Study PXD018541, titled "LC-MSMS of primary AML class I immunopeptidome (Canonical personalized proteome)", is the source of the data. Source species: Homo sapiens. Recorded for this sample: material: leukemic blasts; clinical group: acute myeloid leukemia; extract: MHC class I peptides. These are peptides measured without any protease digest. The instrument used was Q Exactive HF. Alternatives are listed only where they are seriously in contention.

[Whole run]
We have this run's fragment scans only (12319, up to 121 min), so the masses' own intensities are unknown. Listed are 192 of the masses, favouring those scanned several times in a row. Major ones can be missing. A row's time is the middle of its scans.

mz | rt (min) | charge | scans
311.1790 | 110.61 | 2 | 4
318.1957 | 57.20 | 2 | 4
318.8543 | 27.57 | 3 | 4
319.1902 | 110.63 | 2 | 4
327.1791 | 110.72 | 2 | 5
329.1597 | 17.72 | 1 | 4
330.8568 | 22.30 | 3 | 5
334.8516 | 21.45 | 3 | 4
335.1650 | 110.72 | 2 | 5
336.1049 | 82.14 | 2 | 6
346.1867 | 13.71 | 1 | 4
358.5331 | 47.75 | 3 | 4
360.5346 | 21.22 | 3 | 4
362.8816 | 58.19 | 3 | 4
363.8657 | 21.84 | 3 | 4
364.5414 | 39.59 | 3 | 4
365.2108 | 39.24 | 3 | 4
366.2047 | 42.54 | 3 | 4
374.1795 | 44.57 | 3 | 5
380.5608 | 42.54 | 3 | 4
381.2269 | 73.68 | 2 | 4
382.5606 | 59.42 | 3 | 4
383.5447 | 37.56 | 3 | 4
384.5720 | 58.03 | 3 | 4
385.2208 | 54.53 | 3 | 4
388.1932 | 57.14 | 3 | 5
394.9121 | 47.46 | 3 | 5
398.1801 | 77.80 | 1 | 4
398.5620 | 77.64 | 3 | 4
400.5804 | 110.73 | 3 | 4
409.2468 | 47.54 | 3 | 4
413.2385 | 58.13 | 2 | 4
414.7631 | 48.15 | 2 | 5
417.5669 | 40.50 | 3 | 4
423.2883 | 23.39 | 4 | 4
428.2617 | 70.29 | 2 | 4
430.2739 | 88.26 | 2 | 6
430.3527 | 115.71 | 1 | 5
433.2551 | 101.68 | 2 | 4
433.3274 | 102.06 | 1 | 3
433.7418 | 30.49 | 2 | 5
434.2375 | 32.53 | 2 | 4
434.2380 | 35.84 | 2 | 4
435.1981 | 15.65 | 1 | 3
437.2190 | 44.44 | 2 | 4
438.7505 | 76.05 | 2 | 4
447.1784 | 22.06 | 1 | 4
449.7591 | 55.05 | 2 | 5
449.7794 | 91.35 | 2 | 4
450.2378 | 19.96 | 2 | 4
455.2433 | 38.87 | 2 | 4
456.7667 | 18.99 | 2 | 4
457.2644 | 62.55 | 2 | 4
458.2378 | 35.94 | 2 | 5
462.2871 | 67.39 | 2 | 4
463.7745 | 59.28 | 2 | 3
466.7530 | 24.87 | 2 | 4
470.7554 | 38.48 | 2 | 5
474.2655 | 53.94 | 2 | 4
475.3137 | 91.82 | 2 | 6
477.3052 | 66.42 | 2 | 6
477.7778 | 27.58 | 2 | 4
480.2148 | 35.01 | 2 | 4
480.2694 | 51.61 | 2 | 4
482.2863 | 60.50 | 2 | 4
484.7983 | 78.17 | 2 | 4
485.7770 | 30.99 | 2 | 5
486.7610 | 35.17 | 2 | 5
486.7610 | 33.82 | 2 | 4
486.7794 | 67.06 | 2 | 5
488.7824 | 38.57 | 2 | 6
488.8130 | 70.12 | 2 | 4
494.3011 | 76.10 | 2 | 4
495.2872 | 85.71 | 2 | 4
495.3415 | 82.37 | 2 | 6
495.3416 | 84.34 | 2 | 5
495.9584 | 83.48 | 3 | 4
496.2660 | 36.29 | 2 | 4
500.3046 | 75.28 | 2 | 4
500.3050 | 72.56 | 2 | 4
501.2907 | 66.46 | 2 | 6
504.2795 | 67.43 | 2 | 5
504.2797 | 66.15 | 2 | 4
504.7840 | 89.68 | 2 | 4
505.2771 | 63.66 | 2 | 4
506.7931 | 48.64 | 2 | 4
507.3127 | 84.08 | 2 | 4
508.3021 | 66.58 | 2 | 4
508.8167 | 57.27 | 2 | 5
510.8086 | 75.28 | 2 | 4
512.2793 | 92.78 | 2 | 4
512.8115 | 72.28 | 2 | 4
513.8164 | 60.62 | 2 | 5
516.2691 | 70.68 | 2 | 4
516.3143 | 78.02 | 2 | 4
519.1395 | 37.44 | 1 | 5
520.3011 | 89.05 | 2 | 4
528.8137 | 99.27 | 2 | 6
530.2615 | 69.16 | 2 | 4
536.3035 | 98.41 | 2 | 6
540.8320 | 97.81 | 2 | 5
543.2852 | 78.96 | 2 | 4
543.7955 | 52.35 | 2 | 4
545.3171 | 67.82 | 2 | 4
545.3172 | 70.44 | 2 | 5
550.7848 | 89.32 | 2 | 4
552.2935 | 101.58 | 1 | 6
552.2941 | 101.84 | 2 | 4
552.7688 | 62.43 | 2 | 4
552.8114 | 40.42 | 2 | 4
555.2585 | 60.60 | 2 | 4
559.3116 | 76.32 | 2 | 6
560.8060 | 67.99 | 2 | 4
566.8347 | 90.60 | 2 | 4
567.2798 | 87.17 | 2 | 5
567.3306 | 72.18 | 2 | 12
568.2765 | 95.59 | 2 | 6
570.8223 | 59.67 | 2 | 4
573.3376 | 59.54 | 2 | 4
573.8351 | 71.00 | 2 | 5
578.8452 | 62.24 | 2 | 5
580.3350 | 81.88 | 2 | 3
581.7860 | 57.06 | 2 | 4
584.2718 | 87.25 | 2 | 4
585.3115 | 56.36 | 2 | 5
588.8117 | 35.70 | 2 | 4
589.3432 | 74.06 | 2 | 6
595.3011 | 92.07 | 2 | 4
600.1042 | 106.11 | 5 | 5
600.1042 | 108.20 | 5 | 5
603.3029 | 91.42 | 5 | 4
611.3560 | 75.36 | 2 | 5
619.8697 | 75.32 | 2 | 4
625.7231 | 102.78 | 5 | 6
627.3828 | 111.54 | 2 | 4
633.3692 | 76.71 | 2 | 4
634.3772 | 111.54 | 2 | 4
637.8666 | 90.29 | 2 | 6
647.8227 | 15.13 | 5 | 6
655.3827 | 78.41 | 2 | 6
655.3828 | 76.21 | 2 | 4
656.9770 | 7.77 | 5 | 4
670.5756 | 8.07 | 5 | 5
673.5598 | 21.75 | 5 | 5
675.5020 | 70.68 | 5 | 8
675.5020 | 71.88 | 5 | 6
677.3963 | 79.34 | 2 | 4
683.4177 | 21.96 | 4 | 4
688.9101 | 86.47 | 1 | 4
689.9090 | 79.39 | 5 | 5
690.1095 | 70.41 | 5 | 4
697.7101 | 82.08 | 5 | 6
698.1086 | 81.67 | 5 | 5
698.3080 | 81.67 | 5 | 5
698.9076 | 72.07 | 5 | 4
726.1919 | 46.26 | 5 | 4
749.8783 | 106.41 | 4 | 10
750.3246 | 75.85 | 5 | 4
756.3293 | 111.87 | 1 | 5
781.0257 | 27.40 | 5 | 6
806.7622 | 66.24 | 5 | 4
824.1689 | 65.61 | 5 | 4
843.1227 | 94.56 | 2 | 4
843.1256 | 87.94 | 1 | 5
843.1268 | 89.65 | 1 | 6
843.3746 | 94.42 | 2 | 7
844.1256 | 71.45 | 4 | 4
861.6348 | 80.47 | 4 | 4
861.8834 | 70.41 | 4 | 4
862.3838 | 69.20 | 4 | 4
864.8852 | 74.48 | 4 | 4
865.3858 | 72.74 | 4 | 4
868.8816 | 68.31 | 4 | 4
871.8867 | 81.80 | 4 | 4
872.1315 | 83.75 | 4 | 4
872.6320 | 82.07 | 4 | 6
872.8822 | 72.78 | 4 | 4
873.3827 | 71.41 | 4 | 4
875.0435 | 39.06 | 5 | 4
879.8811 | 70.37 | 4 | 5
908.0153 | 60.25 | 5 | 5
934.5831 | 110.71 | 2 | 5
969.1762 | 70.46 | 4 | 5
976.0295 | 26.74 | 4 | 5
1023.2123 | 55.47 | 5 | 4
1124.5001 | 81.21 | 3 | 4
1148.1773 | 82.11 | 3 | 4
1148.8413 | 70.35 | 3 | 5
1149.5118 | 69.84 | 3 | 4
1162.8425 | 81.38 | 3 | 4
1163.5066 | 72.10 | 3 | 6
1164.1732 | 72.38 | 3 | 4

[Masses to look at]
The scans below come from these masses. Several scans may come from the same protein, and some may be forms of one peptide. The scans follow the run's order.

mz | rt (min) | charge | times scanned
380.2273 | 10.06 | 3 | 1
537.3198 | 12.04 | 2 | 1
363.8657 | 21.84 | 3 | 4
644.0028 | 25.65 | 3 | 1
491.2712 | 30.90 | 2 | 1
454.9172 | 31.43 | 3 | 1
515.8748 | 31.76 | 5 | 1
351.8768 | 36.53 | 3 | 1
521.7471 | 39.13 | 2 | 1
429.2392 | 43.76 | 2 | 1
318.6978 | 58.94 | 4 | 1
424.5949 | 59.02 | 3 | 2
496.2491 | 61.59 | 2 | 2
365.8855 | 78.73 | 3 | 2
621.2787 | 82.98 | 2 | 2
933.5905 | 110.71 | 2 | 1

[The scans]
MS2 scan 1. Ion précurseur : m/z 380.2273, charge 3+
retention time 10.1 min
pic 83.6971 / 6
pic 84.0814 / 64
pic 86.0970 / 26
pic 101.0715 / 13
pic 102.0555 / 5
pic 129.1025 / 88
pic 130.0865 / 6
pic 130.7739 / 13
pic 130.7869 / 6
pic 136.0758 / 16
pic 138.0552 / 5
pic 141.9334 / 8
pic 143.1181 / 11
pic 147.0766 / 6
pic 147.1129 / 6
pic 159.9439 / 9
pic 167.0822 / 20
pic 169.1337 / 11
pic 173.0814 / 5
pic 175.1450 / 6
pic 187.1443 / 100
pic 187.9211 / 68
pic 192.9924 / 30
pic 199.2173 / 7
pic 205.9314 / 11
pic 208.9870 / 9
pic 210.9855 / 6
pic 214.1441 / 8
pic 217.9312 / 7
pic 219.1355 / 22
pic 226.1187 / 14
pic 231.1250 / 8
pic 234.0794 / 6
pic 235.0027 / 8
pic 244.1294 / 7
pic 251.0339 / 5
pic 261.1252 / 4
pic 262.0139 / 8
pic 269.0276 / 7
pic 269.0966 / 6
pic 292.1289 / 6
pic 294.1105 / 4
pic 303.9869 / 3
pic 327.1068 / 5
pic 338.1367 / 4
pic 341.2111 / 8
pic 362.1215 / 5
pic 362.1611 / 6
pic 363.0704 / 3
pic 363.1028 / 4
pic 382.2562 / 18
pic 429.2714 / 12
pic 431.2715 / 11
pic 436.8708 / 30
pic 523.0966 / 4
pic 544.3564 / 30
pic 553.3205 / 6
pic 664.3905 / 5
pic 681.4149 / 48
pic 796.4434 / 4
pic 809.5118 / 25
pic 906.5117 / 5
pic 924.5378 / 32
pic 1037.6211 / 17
Best match: TLDKHLRQK
Confidence: almost certain
Peak annotations: {"y1": 147.1129, "y3": 431.2715, "y4": 544.3564, "y5": 681.4149, "y5 2+": 341.2111, "y6": 809.5118, "y7": 924.5378, "y8": 1037.6211, "y1-H2O": 129.1025, "y1-NH3": 130.0865, "y5-NH3": 664.3905, "a2": 187.1443, "immonium K-NH3": 84.0814, "immonium L/I": 86.0970, "immonium Q": 101.0715}

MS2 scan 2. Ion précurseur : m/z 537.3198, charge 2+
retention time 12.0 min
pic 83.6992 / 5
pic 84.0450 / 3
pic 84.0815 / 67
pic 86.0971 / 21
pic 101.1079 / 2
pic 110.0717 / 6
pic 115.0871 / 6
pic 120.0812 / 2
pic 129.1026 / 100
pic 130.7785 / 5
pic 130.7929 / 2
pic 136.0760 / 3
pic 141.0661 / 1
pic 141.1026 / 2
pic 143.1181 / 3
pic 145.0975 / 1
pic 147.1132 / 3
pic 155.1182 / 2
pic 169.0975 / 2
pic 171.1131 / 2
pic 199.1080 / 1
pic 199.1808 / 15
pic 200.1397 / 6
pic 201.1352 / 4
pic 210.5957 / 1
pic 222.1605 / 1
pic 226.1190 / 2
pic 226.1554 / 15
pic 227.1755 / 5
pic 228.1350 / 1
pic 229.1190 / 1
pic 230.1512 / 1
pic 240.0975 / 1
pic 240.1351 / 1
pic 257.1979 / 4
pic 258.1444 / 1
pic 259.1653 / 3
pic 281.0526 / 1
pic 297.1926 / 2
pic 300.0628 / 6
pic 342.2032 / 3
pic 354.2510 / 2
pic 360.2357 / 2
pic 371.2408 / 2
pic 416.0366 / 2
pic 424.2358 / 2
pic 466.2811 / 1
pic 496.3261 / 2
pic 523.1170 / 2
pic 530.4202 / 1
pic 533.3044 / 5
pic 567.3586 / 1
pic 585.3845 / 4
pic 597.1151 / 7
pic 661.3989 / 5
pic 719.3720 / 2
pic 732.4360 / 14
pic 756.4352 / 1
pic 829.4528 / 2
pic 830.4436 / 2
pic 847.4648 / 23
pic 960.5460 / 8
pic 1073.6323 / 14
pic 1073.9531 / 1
Best match: ILDAKTREK
Confidence: almost certain
Peak annotations: {"y1": 147.1132, "y4": 533.3044, "y5": 661.3989, "y6": 732.4360, "y7": 847.4648, "y7 2+": 424.2358, "y8": 960.5460, "b2": 227.1755, "b3": 342.2032, "y1-H2O": 129.1026, "y2-H2O": 258.1444, "y7-H2O": 829.4528, "y7-NH3": 830.4436, "a2": 199.1808, "parent": 1073.6323, "immonium E-H2O": 84.0450, "immonium K-NH3": 84.0815, "immonium L/I": 86.0971, "immonium K": 101.1079}

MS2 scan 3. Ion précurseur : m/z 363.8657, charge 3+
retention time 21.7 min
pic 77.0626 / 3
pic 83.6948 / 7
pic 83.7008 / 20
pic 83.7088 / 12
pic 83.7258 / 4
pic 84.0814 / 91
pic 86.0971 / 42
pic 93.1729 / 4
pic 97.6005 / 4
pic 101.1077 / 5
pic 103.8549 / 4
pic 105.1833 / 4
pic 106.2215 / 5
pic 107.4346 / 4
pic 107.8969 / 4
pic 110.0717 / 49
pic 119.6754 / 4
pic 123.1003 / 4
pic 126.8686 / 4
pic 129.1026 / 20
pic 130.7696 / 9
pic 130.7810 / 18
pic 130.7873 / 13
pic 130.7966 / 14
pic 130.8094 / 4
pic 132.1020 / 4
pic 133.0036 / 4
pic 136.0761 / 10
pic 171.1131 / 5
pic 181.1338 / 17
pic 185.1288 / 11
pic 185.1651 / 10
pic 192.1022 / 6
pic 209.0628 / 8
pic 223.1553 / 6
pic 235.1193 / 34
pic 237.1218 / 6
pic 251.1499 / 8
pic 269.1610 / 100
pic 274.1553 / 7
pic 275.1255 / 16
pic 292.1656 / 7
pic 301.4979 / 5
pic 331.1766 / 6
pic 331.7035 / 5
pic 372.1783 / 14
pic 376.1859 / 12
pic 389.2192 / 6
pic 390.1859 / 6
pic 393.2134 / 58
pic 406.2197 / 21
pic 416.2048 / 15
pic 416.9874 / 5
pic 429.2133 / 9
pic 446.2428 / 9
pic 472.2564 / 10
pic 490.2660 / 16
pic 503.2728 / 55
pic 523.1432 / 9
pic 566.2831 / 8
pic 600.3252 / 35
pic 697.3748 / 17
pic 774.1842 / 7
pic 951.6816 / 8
Best match: KYTPPPHHI
Confidence: almost certain
Peak annotations: {"y1": 132.1020, "y2": 269.1610, "y3": 406.2197, "y4": 503.2728, "y5": 600.3252, "y6": 697.3748, "b2": 292.1656, "b3": 393.2134, "b4": 490.2660, "y2-H2O": 251.1499, "b2-H2O": 274.1553, "b3-NH3": 376.1859, "b4-H2O": 472.2564, "b4-NH3 2+": 237.1218, "a1": 101.1077, "internal PH": 235.1193, "internal HH": 275.1255, "internal PHH": 372.1783, "internal PPPHH": 566.2831, "immonium K-NH3": 84.0814, "immonium L/I": 86.0971, "immonium H": 110.0717, "immonium Y": 136.0761}

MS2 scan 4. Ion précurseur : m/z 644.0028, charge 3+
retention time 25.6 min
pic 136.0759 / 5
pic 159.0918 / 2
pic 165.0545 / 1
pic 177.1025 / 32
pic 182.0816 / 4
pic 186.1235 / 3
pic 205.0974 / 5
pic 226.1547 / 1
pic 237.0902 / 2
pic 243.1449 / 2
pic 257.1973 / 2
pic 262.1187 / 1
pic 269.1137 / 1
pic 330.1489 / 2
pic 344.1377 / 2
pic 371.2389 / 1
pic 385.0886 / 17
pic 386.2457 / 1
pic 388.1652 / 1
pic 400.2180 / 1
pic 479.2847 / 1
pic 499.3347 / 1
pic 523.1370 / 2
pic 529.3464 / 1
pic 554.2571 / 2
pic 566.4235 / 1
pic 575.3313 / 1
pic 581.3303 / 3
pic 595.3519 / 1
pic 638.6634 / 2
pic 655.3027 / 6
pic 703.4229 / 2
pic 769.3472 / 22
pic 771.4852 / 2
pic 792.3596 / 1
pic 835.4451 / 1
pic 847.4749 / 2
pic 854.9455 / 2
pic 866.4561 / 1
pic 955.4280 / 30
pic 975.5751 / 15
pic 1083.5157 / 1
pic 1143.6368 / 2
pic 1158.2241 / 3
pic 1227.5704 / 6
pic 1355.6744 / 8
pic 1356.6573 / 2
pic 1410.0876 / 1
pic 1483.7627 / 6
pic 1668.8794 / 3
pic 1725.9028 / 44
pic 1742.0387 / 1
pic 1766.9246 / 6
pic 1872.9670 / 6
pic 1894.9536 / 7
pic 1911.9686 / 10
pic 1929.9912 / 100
Best match: GFGGKKKGSKWNTRESY
Confidence: almost certain
Peak annotations: {"y1": 182.0816, "y2": 269.1137, "y4": 554.2571, "y5": 655.3027, "y6": 769.3472, "y7": 955.4280, "y8": 1083.5157, "y10": 1227.5704, "y11": 1355.6744, "y12": 1483.7627, "y14": 1668.8794, "y15": 1725.9028, "y16": 1872.9670, "b2": 205.0974, "b3": 262.1187, "b6": 575.3313, "b7": 703.4229, "b9": 847.4749, "b10": 975.5751, "b11 2+": 581.3303, "y15-NH3 2+": 854.9455, "b10-H2O 2+": 479.2847, "b11-H2O": 1143.6368, "b16-NH3 2+": 866.4561, "a2": 177.1025, "parent": 1929.9912, "internal GK": 186.1235, "internal GGK": 243.1449, "internal KK": 257.1973, "internal GGKK": 371.2389, "immonium Y": 136.0759, "immonium W": 159.0918}

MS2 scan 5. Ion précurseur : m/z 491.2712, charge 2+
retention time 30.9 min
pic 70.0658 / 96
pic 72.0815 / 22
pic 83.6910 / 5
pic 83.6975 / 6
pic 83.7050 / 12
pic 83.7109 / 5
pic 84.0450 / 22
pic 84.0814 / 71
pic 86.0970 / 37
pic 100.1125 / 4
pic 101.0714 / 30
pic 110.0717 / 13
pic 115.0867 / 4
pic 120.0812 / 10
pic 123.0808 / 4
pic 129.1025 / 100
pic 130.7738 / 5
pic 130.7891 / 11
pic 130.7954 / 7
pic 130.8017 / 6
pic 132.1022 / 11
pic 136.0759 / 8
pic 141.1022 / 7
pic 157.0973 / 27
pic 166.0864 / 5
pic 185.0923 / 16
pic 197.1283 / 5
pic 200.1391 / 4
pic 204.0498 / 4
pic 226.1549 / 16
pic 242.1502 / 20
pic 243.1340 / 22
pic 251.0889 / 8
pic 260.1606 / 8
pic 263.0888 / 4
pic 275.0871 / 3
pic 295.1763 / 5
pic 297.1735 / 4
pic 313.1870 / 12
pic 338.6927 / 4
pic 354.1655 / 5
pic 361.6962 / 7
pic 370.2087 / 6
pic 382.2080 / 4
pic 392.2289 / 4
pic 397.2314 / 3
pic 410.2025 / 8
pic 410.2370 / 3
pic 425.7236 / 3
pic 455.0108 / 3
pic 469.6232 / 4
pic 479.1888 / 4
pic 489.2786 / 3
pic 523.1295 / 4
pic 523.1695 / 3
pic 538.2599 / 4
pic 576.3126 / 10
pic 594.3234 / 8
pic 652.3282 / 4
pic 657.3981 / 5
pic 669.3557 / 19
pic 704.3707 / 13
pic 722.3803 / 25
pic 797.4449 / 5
Best match: SPKPPSQQL
Confidence: almost certain
Peak annotations: {"y1": 132.1022, "y2": 260.1606, "y6": 669.3557, "y7": 797.4449, "b2": 185.0923, "b3": 313.1870, "b4": 410.2370, "b6": 594.3234, "b7": 722.3803, "b7 2+": 361.6962, "b8 2+": 425.7236, "y2-H2O": 242.1502, "y2-NH3": 243.1340, "y3-H2O": 370.2087, "y6-NH3": 652.3282, "b3-H2O": 295.1763, "b4-H2O": 392.2289, "b5-H2O": 489.2786, "b6-H2O": 576.3126, "b7-H2O": 704.3707, "a2": 157.0973, "internal PK": 226.1549, "internal PPSQ": 410.2025, "internal PPSQQ": 538.2599, "immonium P": 70.0658, "immonium Q-NH3": 84.0450, "immonium K-NH3": 84.0814, "immonium L/I": 86.0970, "immonium Q": 101.0714}

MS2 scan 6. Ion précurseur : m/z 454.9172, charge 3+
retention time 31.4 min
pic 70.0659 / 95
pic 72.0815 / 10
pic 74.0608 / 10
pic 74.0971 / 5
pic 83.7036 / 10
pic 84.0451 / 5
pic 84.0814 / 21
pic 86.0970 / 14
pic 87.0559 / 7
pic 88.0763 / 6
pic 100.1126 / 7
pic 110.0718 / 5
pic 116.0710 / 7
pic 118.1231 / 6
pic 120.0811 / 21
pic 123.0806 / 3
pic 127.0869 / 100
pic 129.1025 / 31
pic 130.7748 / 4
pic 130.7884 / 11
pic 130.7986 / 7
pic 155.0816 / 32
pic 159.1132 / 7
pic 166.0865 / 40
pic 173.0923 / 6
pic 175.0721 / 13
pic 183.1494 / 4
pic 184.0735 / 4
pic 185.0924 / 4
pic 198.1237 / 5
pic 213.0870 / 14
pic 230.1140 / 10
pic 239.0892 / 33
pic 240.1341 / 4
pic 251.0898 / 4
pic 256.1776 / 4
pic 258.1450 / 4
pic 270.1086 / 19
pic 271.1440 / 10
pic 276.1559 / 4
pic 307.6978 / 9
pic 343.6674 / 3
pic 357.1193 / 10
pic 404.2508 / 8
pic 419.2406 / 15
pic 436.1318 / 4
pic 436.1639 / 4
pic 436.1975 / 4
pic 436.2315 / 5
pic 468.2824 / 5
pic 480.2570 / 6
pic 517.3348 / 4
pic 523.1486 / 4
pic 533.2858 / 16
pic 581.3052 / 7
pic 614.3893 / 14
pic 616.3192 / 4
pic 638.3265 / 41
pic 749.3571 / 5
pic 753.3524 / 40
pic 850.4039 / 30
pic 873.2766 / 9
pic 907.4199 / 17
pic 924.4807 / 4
Best match: RVYNTDPLKEK
Confidence: almost certain
Peak annotations: {"y1 2+": 74.0608, "y2": 276.1559, "y3": 404.2508, "y4": 517.3348, "y5": 614.3893, "y5 2+": 307.6978, "b2": 256.1776, "b3": 419.2406, "b4": 533.2858, "b6": 749.3571, "b8 2+": 480.2570, "y1-H2O": 129.1025, "y2-H2O": 258.1450, "b2-NH3 2+": 120.0811, "b5-H2O": 616.3192, "internal PLKE": 468.2824, "immonium P": 70.0659, "immonium V": 72.0815, "immonium E-H2O": 84.0451, "immonium K-NH3": 84.0814, "immonium L/I": 86.0970, "immonium N": 87.0559}
Apparently also in the isolation window: GPDGTRSAF [z=2] - b2 155.0816, y1 166.0865, b3 270.1086, y5 581.3052, y6 638.3265, y7 753.3524, y8 850.4039

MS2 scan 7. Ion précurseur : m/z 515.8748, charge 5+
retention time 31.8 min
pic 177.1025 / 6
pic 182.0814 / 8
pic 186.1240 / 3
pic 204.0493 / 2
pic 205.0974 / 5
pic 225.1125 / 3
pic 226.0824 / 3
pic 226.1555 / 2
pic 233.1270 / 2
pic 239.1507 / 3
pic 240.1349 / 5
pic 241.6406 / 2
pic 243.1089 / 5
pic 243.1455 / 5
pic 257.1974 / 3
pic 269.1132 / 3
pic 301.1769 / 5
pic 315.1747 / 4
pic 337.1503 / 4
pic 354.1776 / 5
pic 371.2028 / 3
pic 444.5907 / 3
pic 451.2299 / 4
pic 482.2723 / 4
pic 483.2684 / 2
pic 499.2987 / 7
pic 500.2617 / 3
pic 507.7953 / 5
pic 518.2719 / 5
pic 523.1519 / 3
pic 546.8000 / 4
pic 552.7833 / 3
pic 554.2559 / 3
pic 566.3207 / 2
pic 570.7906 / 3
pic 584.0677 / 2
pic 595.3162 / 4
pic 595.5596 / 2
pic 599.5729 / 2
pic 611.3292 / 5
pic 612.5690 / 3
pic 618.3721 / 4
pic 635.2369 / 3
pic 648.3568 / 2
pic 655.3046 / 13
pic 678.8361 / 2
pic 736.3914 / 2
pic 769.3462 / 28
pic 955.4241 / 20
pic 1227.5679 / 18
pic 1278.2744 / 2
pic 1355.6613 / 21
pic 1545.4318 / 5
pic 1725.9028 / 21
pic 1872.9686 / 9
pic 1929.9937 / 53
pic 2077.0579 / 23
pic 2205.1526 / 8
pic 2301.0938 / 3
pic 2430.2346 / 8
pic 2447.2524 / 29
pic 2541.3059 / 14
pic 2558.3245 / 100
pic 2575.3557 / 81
Compared with scan 4, this peptide measures about 645.35 Da heavier. Shared peaks include that scan's y4, y5, y6, y7, y10, y11, y15 and y16.
Best match: KNQKFGFGGKKKGSKWNTRESY
Confidence: almost certain
Peak annotations: {"y1": 182.0814, "y2": 269.1132, "y4": 554.2559, "y5": 655.3046, "y6": 769.3462, "y7": 955.4241, "y10": 1227.5679, "y11": 1355.6613, "y15": 1725.9028, "y16": 1872.9686, "y17": 1929.9937, "y18": 2077.0579, "y19": 2205.1526, "y21": 2447.2524, "b2": 243.1455, "b3": 371.2028, "b4": 499.2987, "b10 2+": 546.8000, "y21-NH3": 2430.2346, "b3-NH3": 354.1776, "b3-H2O 2+": 177.1025, "b4-NH3": 482.2723, "b4-NH3 2+": 241.6406, "b5-NH3 2+": 315.1747, "parent": 2575.3557, "internal GK": 186.1240, "internal FG": 205.0974, "internal NQ": 243.1089, "internal KK": 257.1974, "internal NQKF": 518.2719}

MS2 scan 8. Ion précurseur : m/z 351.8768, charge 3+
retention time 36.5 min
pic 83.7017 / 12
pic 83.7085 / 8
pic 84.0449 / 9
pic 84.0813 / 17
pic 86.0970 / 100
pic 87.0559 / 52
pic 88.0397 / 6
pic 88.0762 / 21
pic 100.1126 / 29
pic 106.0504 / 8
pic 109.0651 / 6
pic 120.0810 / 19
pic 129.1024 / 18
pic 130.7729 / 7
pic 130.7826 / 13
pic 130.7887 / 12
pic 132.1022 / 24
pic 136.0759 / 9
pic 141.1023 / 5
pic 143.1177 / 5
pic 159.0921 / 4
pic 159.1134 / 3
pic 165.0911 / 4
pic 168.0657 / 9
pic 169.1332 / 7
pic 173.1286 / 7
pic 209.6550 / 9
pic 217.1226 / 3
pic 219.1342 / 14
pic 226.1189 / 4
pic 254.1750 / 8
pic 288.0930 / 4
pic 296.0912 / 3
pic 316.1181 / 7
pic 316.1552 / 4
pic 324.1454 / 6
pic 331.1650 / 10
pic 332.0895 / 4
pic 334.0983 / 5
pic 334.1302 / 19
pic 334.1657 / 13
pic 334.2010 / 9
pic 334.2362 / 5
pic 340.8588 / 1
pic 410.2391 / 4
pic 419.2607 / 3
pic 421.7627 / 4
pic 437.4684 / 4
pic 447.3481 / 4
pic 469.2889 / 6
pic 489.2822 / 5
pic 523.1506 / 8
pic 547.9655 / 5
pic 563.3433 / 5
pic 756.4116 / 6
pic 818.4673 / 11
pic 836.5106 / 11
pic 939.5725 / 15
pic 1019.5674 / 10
Best match: no confident match

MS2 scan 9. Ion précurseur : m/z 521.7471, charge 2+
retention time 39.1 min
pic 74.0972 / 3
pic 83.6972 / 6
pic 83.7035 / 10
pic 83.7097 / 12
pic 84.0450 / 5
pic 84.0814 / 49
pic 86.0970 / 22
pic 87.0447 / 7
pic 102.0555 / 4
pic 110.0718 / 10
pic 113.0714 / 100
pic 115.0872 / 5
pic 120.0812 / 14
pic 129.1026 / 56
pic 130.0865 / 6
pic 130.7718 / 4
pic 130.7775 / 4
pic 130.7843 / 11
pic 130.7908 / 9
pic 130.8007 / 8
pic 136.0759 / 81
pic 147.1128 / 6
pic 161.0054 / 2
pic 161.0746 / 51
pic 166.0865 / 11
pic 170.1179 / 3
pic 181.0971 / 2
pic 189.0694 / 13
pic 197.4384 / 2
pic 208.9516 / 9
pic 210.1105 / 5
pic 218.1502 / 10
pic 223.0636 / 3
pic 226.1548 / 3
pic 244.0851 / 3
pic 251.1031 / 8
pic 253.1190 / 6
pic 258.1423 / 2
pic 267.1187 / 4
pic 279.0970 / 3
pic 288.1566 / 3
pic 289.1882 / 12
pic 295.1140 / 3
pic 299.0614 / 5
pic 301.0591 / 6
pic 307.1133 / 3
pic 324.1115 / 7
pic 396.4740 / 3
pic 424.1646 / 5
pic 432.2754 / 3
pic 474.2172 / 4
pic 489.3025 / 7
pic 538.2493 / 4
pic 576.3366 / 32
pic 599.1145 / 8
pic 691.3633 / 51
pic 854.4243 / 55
Best match: GMYDSSLAAK
Confidence: almost certain
Peak annotations: {"y1": 147.1128, "y2": 218.1502, "y3": 289.1882, "y5": 489.3025, "y6": 576.3366, "y7": 691.3633, "y8": 854.4243, "b2": 189.0694, "y1-H2O": 129.1026, "y1-NH3": 130.0865, "a2": 161.0746, "internal YD-CO": 251.1031, "internal MY-CO": 267.1187, "internal YD": 279.0970, "internal SSL": 288.1566, "internal MY": 295.1140, "immonium K-NH3": 84.0814, "immonium L/I": 86.0970, "immonium Y": 136.0759}

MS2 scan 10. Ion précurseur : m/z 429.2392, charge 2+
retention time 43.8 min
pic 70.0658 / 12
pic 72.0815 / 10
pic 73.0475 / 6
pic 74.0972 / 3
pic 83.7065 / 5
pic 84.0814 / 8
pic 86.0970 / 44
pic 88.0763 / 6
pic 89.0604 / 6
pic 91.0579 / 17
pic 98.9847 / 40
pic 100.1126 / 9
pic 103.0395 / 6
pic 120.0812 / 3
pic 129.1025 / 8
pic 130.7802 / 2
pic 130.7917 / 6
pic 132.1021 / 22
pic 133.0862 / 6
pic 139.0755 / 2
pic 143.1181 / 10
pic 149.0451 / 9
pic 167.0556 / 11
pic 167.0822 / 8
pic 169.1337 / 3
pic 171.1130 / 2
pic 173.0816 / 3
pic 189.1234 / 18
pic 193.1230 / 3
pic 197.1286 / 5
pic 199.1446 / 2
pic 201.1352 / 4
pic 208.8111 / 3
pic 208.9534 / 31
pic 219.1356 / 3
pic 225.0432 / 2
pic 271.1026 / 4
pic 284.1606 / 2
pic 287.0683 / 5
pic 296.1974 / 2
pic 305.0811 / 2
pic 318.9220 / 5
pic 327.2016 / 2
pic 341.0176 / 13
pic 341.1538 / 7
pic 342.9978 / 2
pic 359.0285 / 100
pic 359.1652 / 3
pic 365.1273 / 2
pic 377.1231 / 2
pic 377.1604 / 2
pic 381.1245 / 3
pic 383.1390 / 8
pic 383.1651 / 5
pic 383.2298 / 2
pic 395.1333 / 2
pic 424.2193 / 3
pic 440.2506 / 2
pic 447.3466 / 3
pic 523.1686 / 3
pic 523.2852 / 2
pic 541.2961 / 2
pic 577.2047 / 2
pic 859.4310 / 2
Best match: VPVSGTQGL
Confidence: almost certain
Peak annotations: {"y1": 132.1021, "y2": 189.1234, "b2": 197.1286, "b3": 296.1974, "b4": 383.2298, "b5": 440.2506, "b6": 541.2961, "y2-H2O": 171.1130, "b6-H2O": 523.2852, "a2": 169.1337, "internal PVS": 284.1606, "immonium P": 70.0658, "immonium V": 72.0815, "immonium L/I": 86.0970}

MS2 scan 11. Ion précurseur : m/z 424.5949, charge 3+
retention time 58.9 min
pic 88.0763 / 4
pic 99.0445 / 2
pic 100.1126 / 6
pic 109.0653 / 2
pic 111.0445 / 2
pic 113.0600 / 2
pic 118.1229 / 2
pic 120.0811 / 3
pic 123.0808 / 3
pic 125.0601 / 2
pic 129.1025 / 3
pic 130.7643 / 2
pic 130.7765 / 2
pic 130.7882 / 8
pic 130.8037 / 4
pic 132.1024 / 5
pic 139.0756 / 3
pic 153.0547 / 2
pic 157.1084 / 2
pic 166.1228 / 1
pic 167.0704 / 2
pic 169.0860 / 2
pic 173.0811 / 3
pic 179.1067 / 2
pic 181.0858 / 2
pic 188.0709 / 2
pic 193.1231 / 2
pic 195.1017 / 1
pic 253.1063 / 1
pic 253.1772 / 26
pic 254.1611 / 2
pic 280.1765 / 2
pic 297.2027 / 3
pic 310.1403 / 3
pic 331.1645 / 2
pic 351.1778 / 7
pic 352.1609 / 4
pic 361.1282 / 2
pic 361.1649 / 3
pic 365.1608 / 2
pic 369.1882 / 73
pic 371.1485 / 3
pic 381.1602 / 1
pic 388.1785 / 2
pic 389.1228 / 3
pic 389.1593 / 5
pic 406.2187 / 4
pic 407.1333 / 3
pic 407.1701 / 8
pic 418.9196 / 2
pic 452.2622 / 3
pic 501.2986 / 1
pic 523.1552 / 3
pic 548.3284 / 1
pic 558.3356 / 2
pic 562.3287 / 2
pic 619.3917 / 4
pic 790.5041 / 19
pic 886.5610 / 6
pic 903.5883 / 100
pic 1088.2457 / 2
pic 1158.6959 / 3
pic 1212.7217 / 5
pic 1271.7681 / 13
Best match: RPDKRFRLAL
Confidence: almost certain
Peak annotations: {"y1": 132.1024, "y5": 619.3917, "y7": 903.5883, "y9 2+": 558.3356, "b2": 254.1611, "b3": 369.1882, "y7-NH3": 886.5610, "y8-NH3 2+": 501.2986, "b3-H2O": 351.1778, "b3-NH3": 352.1609, "b9-NH3 2+": 562.3287, "parent-NH3 3+": 418.9196, "parent": 1271.7681, "immonium F": 120.0811}

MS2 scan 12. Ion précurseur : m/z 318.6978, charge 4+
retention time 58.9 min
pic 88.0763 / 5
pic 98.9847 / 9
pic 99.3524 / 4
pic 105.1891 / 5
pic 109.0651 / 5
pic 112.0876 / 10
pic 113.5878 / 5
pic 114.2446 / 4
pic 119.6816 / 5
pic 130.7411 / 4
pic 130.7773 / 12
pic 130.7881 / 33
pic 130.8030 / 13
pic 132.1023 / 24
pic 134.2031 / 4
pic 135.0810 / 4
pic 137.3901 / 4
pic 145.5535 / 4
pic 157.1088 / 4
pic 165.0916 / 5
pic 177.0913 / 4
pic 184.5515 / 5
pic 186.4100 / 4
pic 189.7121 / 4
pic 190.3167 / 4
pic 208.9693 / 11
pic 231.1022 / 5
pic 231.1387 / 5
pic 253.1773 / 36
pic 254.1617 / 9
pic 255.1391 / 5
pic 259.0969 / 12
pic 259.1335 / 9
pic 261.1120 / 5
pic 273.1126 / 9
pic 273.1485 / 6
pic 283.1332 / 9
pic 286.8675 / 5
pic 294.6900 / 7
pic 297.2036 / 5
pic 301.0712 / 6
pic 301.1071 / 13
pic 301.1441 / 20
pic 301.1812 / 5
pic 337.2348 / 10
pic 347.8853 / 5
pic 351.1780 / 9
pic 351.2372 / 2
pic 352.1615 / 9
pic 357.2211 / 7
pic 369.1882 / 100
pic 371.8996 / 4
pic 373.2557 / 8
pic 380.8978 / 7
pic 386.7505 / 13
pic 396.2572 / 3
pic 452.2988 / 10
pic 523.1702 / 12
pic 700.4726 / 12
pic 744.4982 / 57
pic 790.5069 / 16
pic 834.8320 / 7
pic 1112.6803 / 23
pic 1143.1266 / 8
Same neutral mass as scan 11, in a different charge state and at about the same time. Shared peaks include scan 11's b2, b3 and y1.
Best match: RPDKRFRLAL
Confidence: highly likely
Peak annotations: {"y1": 132.1023, "y7 2+": 452.2988, "b2": 254.1617, "b3": 369.1882, "b8 3+": 357.2211, "b9 3+": 380.8978, "b3-H2O": 351.1780, "b3-NH3": 352.1615, "immonium R-NH3": 112.0876}

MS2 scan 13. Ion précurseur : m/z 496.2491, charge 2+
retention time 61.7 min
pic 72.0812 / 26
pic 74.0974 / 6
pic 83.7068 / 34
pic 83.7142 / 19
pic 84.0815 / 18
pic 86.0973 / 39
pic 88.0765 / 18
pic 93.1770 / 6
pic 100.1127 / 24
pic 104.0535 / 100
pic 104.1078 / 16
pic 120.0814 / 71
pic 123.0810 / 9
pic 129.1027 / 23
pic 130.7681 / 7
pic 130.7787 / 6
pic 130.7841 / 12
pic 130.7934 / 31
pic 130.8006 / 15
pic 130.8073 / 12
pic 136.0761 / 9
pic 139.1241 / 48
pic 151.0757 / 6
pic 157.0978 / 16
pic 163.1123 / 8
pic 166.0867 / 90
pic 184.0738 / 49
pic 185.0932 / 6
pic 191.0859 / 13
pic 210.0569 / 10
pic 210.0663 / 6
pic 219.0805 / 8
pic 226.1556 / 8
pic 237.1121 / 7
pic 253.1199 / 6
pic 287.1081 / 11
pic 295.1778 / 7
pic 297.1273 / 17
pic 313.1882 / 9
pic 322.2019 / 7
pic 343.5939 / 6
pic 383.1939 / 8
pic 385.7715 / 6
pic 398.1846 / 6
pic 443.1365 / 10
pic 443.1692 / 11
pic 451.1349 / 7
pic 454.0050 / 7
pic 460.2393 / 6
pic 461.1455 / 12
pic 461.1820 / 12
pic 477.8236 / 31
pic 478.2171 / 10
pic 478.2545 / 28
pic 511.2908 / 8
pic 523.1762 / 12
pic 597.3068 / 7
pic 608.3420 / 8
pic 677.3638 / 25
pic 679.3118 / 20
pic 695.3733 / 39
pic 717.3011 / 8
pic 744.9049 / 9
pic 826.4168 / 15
Best match: SPKPPTSMF
Confidence: almost certain
Peak annotations: {"y1": 166.0867, "y2": 297.1273, "y6": 679.3118, "b2": 185.0932, "b3": 313.1882, "b6": 608.3420, "b7": 695.3733, "b8": 826.4168, "b3-H2O": 295.1778, "b7-H2O": 677.3638, "a2": 157.0978, "internal PPTS": 383.1939, "immonium K-NH3": 84.0815, "immonium M": 104.0535, "immonium F": 120.0814}

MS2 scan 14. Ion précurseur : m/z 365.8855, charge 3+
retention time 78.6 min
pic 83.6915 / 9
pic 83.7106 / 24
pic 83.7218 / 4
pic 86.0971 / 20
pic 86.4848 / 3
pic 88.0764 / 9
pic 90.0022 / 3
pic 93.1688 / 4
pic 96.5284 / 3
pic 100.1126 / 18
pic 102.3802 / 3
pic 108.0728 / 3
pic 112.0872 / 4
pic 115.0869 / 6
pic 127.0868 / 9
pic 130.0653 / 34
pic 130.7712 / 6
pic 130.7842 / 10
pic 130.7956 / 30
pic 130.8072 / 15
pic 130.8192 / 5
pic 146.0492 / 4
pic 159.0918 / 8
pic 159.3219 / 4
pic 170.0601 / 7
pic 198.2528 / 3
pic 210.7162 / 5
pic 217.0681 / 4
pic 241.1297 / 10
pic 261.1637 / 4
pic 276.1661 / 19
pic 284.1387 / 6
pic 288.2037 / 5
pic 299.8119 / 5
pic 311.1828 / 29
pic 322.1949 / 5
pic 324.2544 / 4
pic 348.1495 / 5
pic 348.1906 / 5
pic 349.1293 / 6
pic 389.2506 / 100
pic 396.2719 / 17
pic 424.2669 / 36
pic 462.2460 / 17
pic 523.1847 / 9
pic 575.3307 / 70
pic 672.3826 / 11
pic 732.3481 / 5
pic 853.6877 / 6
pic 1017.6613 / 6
Best match: GPRLPWTRL
Confidence: almost certain
Peak annotations: {"y2": 288.2037, "y3": 389.2506, "y4": 575.3307, "y5": 672.3826, "b3": 311.1828, "b4": 424.2669, "b5 2+": 261.1637, "a2": 127.0868, "a4": 396.2719, "internal PW": 284.1387, "immonium L/I": 86.0971, "immonium R-NH3": 112.0872, "immonium W": 159.0918}

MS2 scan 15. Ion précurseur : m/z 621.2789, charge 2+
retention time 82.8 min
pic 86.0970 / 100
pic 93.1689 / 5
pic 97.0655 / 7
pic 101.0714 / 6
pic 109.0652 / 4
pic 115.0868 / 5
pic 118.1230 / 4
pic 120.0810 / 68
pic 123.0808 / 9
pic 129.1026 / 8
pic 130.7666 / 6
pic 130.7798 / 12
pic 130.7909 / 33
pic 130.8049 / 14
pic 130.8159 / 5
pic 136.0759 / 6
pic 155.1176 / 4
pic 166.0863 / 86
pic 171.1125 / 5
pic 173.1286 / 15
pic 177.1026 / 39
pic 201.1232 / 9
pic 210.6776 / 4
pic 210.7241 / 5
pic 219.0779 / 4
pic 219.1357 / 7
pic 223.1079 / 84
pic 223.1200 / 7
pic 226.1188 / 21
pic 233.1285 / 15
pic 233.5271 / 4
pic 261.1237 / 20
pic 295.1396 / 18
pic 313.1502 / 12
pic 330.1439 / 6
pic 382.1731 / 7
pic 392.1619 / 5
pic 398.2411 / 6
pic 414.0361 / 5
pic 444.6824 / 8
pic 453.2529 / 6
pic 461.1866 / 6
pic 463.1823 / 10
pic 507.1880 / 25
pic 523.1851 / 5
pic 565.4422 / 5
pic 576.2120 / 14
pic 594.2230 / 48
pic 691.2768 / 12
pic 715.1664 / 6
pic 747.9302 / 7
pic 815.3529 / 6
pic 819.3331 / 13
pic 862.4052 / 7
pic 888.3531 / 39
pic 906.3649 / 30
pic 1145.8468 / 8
Best match: PYMDSPQSIGF
Confidence: almost certain
Peak annotations: {"y1": 166.0863, "y2": 223.1079, "b2": 261.1237, "b3": 392.1619, "b4": 507.1880, "b5": 594.2230, "b6": 691.2768, "b7": 819.3331, "b8": 906.3649, "b5-H2O": 576.2120, "b8-H2O": 888.3531, "a2": 233.1285, "internal IG": 171.1125, "internal SI-CO": 173.1286, "internal SI": 201.1232, "internal PQ": 226.1188, "internal SPQ-H2O": 295.1396, "internal SPQ": 313.1502, "immonium L/I": 86.0970, "immonium Q": 101.0714, "immonium F": 120.0810, "immonium Y": 136.0759}

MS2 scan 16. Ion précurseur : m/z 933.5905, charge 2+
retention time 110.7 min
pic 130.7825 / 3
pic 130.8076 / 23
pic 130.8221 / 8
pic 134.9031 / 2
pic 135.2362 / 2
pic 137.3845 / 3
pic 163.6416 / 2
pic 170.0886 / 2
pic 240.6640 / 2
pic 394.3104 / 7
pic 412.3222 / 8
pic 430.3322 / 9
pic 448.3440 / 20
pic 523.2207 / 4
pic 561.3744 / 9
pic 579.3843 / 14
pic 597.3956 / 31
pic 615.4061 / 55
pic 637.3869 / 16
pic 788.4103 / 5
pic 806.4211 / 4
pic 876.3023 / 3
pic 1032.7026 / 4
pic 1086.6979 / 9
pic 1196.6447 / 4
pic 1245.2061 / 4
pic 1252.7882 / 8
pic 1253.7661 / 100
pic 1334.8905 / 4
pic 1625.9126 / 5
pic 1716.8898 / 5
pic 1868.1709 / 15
Best match: not identified

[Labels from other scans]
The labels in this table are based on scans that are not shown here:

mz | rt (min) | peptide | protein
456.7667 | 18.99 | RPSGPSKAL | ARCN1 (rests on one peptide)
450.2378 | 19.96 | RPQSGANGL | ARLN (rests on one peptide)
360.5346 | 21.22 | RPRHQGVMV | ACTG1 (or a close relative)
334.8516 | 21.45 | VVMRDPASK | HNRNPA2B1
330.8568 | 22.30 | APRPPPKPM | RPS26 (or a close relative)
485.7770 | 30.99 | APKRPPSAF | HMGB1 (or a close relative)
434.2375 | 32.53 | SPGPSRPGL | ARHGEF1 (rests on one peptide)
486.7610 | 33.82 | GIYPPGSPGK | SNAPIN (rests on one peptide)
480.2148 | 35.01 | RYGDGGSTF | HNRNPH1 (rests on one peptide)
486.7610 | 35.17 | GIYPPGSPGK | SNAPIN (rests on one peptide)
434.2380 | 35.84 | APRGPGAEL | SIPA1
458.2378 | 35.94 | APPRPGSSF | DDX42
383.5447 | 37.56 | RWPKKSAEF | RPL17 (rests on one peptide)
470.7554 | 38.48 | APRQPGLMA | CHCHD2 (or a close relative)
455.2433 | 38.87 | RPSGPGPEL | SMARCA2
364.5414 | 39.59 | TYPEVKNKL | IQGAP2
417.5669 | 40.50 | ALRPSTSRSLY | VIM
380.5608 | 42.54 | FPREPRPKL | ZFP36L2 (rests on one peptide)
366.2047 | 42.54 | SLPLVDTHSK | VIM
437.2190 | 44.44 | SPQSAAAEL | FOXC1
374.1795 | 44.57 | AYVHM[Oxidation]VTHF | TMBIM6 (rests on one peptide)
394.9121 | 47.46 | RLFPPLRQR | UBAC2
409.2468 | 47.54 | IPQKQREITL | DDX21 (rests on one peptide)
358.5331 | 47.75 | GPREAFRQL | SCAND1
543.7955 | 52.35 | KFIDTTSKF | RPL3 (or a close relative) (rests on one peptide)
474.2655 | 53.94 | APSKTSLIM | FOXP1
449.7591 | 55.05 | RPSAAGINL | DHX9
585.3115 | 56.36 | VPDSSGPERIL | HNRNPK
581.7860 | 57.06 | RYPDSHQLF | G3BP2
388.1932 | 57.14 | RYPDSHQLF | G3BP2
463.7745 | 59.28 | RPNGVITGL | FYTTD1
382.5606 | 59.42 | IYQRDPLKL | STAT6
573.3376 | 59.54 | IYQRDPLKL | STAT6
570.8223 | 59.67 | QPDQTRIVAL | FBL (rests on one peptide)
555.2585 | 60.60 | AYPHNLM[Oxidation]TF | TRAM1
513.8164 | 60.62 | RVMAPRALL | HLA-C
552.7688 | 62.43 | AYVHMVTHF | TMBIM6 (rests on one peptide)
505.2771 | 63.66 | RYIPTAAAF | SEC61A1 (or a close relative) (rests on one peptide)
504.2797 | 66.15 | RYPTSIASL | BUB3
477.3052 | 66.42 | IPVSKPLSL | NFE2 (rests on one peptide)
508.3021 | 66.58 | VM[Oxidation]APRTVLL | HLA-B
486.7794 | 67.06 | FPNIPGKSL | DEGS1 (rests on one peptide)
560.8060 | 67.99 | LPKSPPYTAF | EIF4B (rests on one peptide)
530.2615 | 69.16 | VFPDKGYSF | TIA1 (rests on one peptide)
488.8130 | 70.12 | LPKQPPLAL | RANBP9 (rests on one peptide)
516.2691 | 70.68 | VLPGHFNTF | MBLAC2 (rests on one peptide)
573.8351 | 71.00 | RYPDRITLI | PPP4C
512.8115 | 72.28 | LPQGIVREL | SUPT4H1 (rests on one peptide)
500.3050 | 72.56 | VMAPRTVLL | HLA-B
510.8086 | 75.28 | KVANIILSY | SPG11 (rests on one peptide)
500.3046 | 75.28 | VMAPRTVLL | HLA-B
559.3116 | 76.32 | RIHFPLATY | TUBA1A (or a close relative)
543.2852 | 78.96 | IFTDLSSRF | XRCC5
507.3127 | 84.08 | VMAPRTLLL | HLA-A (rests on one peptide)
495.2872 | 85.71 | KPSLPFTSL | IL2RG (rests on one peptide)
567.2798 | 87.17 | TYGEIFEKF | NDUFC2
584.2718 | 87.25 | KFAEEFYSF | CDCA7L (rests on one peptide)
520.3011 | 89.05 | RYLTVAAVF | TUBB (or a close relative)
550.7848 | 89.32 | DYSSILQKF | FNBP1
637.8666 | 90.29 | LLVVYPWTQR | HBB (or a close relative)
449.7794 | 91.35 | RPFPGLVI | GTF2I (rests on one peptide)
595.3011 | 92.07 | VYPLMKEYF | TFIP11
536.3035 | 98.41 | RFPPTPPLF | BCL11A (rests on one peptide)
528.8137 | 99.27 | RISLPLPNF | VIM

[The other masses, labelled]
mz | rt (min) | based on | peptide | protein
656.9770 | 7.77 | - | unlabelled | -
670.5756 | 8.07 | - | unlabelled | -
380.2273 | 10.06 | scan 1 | TLDKHLRQK | ZNF296
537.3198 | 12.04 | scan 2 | ILDAKTREK | TECR
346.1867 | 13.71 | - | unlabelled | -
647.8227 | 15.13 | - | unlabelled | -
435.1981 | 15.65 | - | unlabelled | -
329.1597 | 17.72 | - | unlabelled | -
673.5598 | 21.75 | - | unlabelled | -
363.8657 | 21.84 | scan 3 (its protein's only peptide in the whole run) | KYTPPPHHI | NDUFS5 (rests on one peptide)
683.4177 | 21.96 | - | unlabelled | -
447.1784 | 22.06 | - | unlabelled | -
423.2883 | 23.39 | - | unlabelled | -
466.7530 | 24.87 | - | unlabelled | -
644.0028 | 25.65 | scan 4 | GFGGKKKGSKWNTRESY | EBNA1BP2
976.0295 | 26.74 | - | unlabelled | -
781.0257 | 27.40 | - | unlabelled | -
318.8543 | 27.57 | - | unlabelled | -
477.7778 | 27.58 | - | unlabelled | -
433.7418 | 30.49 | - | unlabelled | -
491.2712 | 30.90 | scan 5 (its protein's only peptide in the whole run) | SPKPPSQQL | KMT2E (rests on one peptide)
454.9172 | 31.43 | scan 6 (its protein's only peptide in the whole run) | RVYNTDPLKEK | WDR45B (rests on one peptide)
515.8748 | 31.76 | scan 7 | KNQKFGFGGKKKGSKWNTRESY | EBNA1BP2
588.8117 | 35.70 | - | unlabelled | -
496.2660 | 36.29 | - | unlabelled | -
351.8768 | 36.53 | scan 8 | unlabelled | -
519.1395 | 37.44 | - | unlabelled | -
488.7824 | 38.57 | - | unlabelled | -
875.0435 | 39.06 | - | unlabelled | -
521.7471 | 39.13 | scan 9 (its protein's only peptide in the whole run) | GMYDSSLAAK | ACOX3 (rests on one peptide)
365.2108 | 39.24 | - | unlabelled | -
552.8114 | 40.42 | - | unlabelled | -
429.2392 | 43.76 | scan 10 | VPVSGTQGL | NFYA
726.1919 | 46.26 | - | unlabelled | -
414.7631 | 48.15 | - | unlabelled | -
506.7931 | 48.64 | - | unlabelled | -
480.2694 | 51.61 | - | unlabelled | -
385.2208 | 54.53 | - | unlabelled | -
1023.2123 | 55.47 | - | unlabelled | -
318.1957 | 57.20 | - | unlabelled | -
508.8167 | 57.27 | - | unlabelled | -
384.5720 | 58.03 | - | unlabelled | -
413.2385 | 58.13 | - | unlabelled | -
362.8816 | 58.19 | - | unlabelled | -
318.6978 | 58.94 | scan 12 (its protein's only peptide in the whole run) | RPDKRFRLAL | DCAF7 (rests on one peptide)
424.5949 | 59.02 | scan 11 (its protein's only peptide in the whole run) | RPDKRFRLAL | DCAF7 (rests on one peptide)
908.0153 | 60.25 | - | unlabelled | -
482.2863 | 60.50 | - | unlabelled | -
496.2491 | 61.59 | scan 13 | SPKPPTSMF | TCF12
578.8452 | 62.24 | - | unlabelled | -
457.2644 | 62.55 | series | probably a PEG-type polymer or detergent, in a series 44.026 Da apart in neutral mass | -
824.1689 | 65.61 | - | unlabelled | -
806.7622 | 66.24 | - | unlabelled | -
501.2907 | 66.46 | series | probably a PEG-type polymer or detergent, in a series 44.026 Da apart in neutral mass | -
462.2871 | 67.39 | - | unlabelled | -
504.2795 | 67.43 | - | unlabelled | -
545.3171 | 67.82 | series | probably a PEG-type polymer or detergent, in a series 44.026 Da apart in neutral mass | -
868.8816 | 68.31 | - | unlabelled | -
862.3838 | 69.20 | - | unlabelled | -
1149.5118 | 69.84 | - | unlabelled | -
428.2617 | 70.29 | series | probably a PEG-type polymer or detergent, in a series 44.026 Da apart in neutral mass | -
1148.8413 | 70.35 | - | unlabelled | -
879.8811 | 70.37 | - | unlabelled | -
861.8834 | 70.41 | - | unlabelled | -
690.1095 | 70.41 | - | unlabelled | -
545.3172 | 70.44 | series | probably a PEG-type polymer or detergent, in a series 44.026 Da apart in neutral mass | -
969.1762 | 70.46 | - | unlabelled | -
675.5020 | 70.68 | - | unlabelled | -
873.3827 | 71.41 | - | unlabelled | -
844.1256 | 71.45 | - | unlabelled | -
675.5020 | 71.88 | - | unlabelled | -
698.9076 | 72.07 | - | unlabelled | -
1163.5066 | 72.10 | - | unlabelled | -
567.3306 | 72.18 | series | probably a PEG-type polymer or detergent, in a series 44.026 Da apart in neutral mass | -
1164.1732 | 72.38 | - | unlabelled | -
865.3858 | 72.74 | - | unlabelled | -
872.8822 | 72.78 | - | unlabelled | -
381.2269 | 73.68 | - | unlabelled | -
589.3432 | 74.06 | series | probably a PEG-type polymer or detergent, in a series 44.026 Da apart in neutral mass | -
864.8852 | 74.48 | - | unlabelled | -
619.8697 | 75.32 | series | probably a PEG-type polymer or detergent, in a series 44.026 Da apart in neutral mass | -
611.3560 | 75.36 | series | probably a PEG-type polymer or detergent, in a series 44.026 Da apart in neutral mass | -
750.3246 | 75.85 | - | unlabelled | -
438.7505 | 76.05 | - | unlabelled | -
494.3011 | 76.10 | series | probably a PEG-type polymer or detergent, in a series 44.026 Da apart in neutral mass | -
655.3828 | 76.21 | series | probably a PEG-type polymer or detergent, in a series 44.026 Da apart in neutral mass | -
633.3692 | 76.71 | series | probably a PEG-type polymer or detergent, in a series 44.026 Da apart in neutral mass | -
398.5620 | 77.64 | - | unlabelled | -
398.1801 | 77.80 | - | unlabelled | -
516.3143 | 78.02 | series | probably a PEG-type polymer or detergent, in a series 44.026 Da apart in neutral mass | -
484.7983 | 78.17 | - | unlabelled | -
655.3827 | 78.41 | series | probably a PEG-type polymer or detergent, in a series 44.026 Da apart in neutral mass | -
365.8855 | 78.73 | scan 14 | GPRLPWTRL | TMEM214
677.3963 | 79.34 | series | probably a PEG-type polymer or detergent, in a series 44.026 Da apart in neutral mass | -
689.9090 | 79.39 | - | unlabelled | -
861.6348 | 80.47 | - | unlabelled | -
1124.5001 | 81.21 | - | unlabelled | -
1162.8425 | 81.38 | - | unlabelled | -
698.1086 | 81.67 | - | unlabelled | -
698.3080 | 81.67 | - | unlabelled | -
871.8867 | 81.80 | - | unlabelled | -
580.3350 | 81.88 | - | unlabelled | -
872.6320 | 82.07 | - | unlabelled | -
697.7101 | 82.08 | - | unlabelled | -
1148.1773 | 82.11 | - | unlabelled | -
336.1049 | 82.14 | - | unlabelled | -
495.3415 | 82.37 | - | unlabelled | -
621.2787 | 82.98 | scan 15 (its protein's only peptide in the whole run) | PYMDSPQSIGF | PCMT1 (rests on one peptide)
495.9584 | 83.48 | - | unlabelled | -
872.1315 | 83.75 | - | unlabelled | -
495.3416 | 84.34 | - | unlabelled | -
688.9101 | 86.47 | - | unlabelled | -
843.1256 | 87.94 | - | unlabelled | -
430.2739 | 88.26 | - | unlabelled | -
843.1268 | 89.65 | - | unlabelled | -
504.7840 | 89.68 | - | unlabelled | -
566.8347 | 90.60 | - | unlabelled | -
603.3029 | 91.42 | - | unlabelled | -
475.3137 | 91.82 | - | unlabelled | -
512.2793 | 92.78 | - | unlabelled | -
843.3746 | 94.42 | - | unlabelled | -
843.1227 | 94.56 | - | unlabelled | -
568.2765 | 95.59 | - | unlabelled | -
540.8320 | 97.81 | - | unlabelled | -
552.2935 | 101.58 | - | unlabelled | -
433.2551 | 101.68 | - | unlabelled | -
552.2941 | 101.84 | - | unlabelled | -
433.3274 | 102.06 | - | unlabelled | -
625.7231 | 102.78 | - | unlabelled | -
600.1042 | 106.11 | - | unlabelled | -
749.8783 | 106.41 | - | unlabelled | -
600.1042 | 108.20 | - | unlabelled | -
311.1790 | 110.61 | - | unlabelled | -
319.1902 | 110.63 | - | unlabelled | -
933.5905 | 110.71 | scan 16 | unlabelled | -
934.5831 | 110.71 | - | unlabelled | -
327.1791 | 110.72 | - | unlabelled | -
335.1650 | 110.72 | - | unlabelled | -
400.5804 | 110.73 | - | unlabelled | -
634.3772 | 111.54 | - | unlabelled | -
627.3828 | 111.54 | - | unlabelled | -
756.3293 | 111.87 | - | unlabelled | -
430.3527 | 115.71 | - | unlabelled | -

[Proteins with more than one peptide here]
- Scans 4 and 7: 2 peptides of Probable rRNA-processing protein EBP2 (EBNA1BP2, Q99848). These scans cover residues 244-265 of its 306 residues.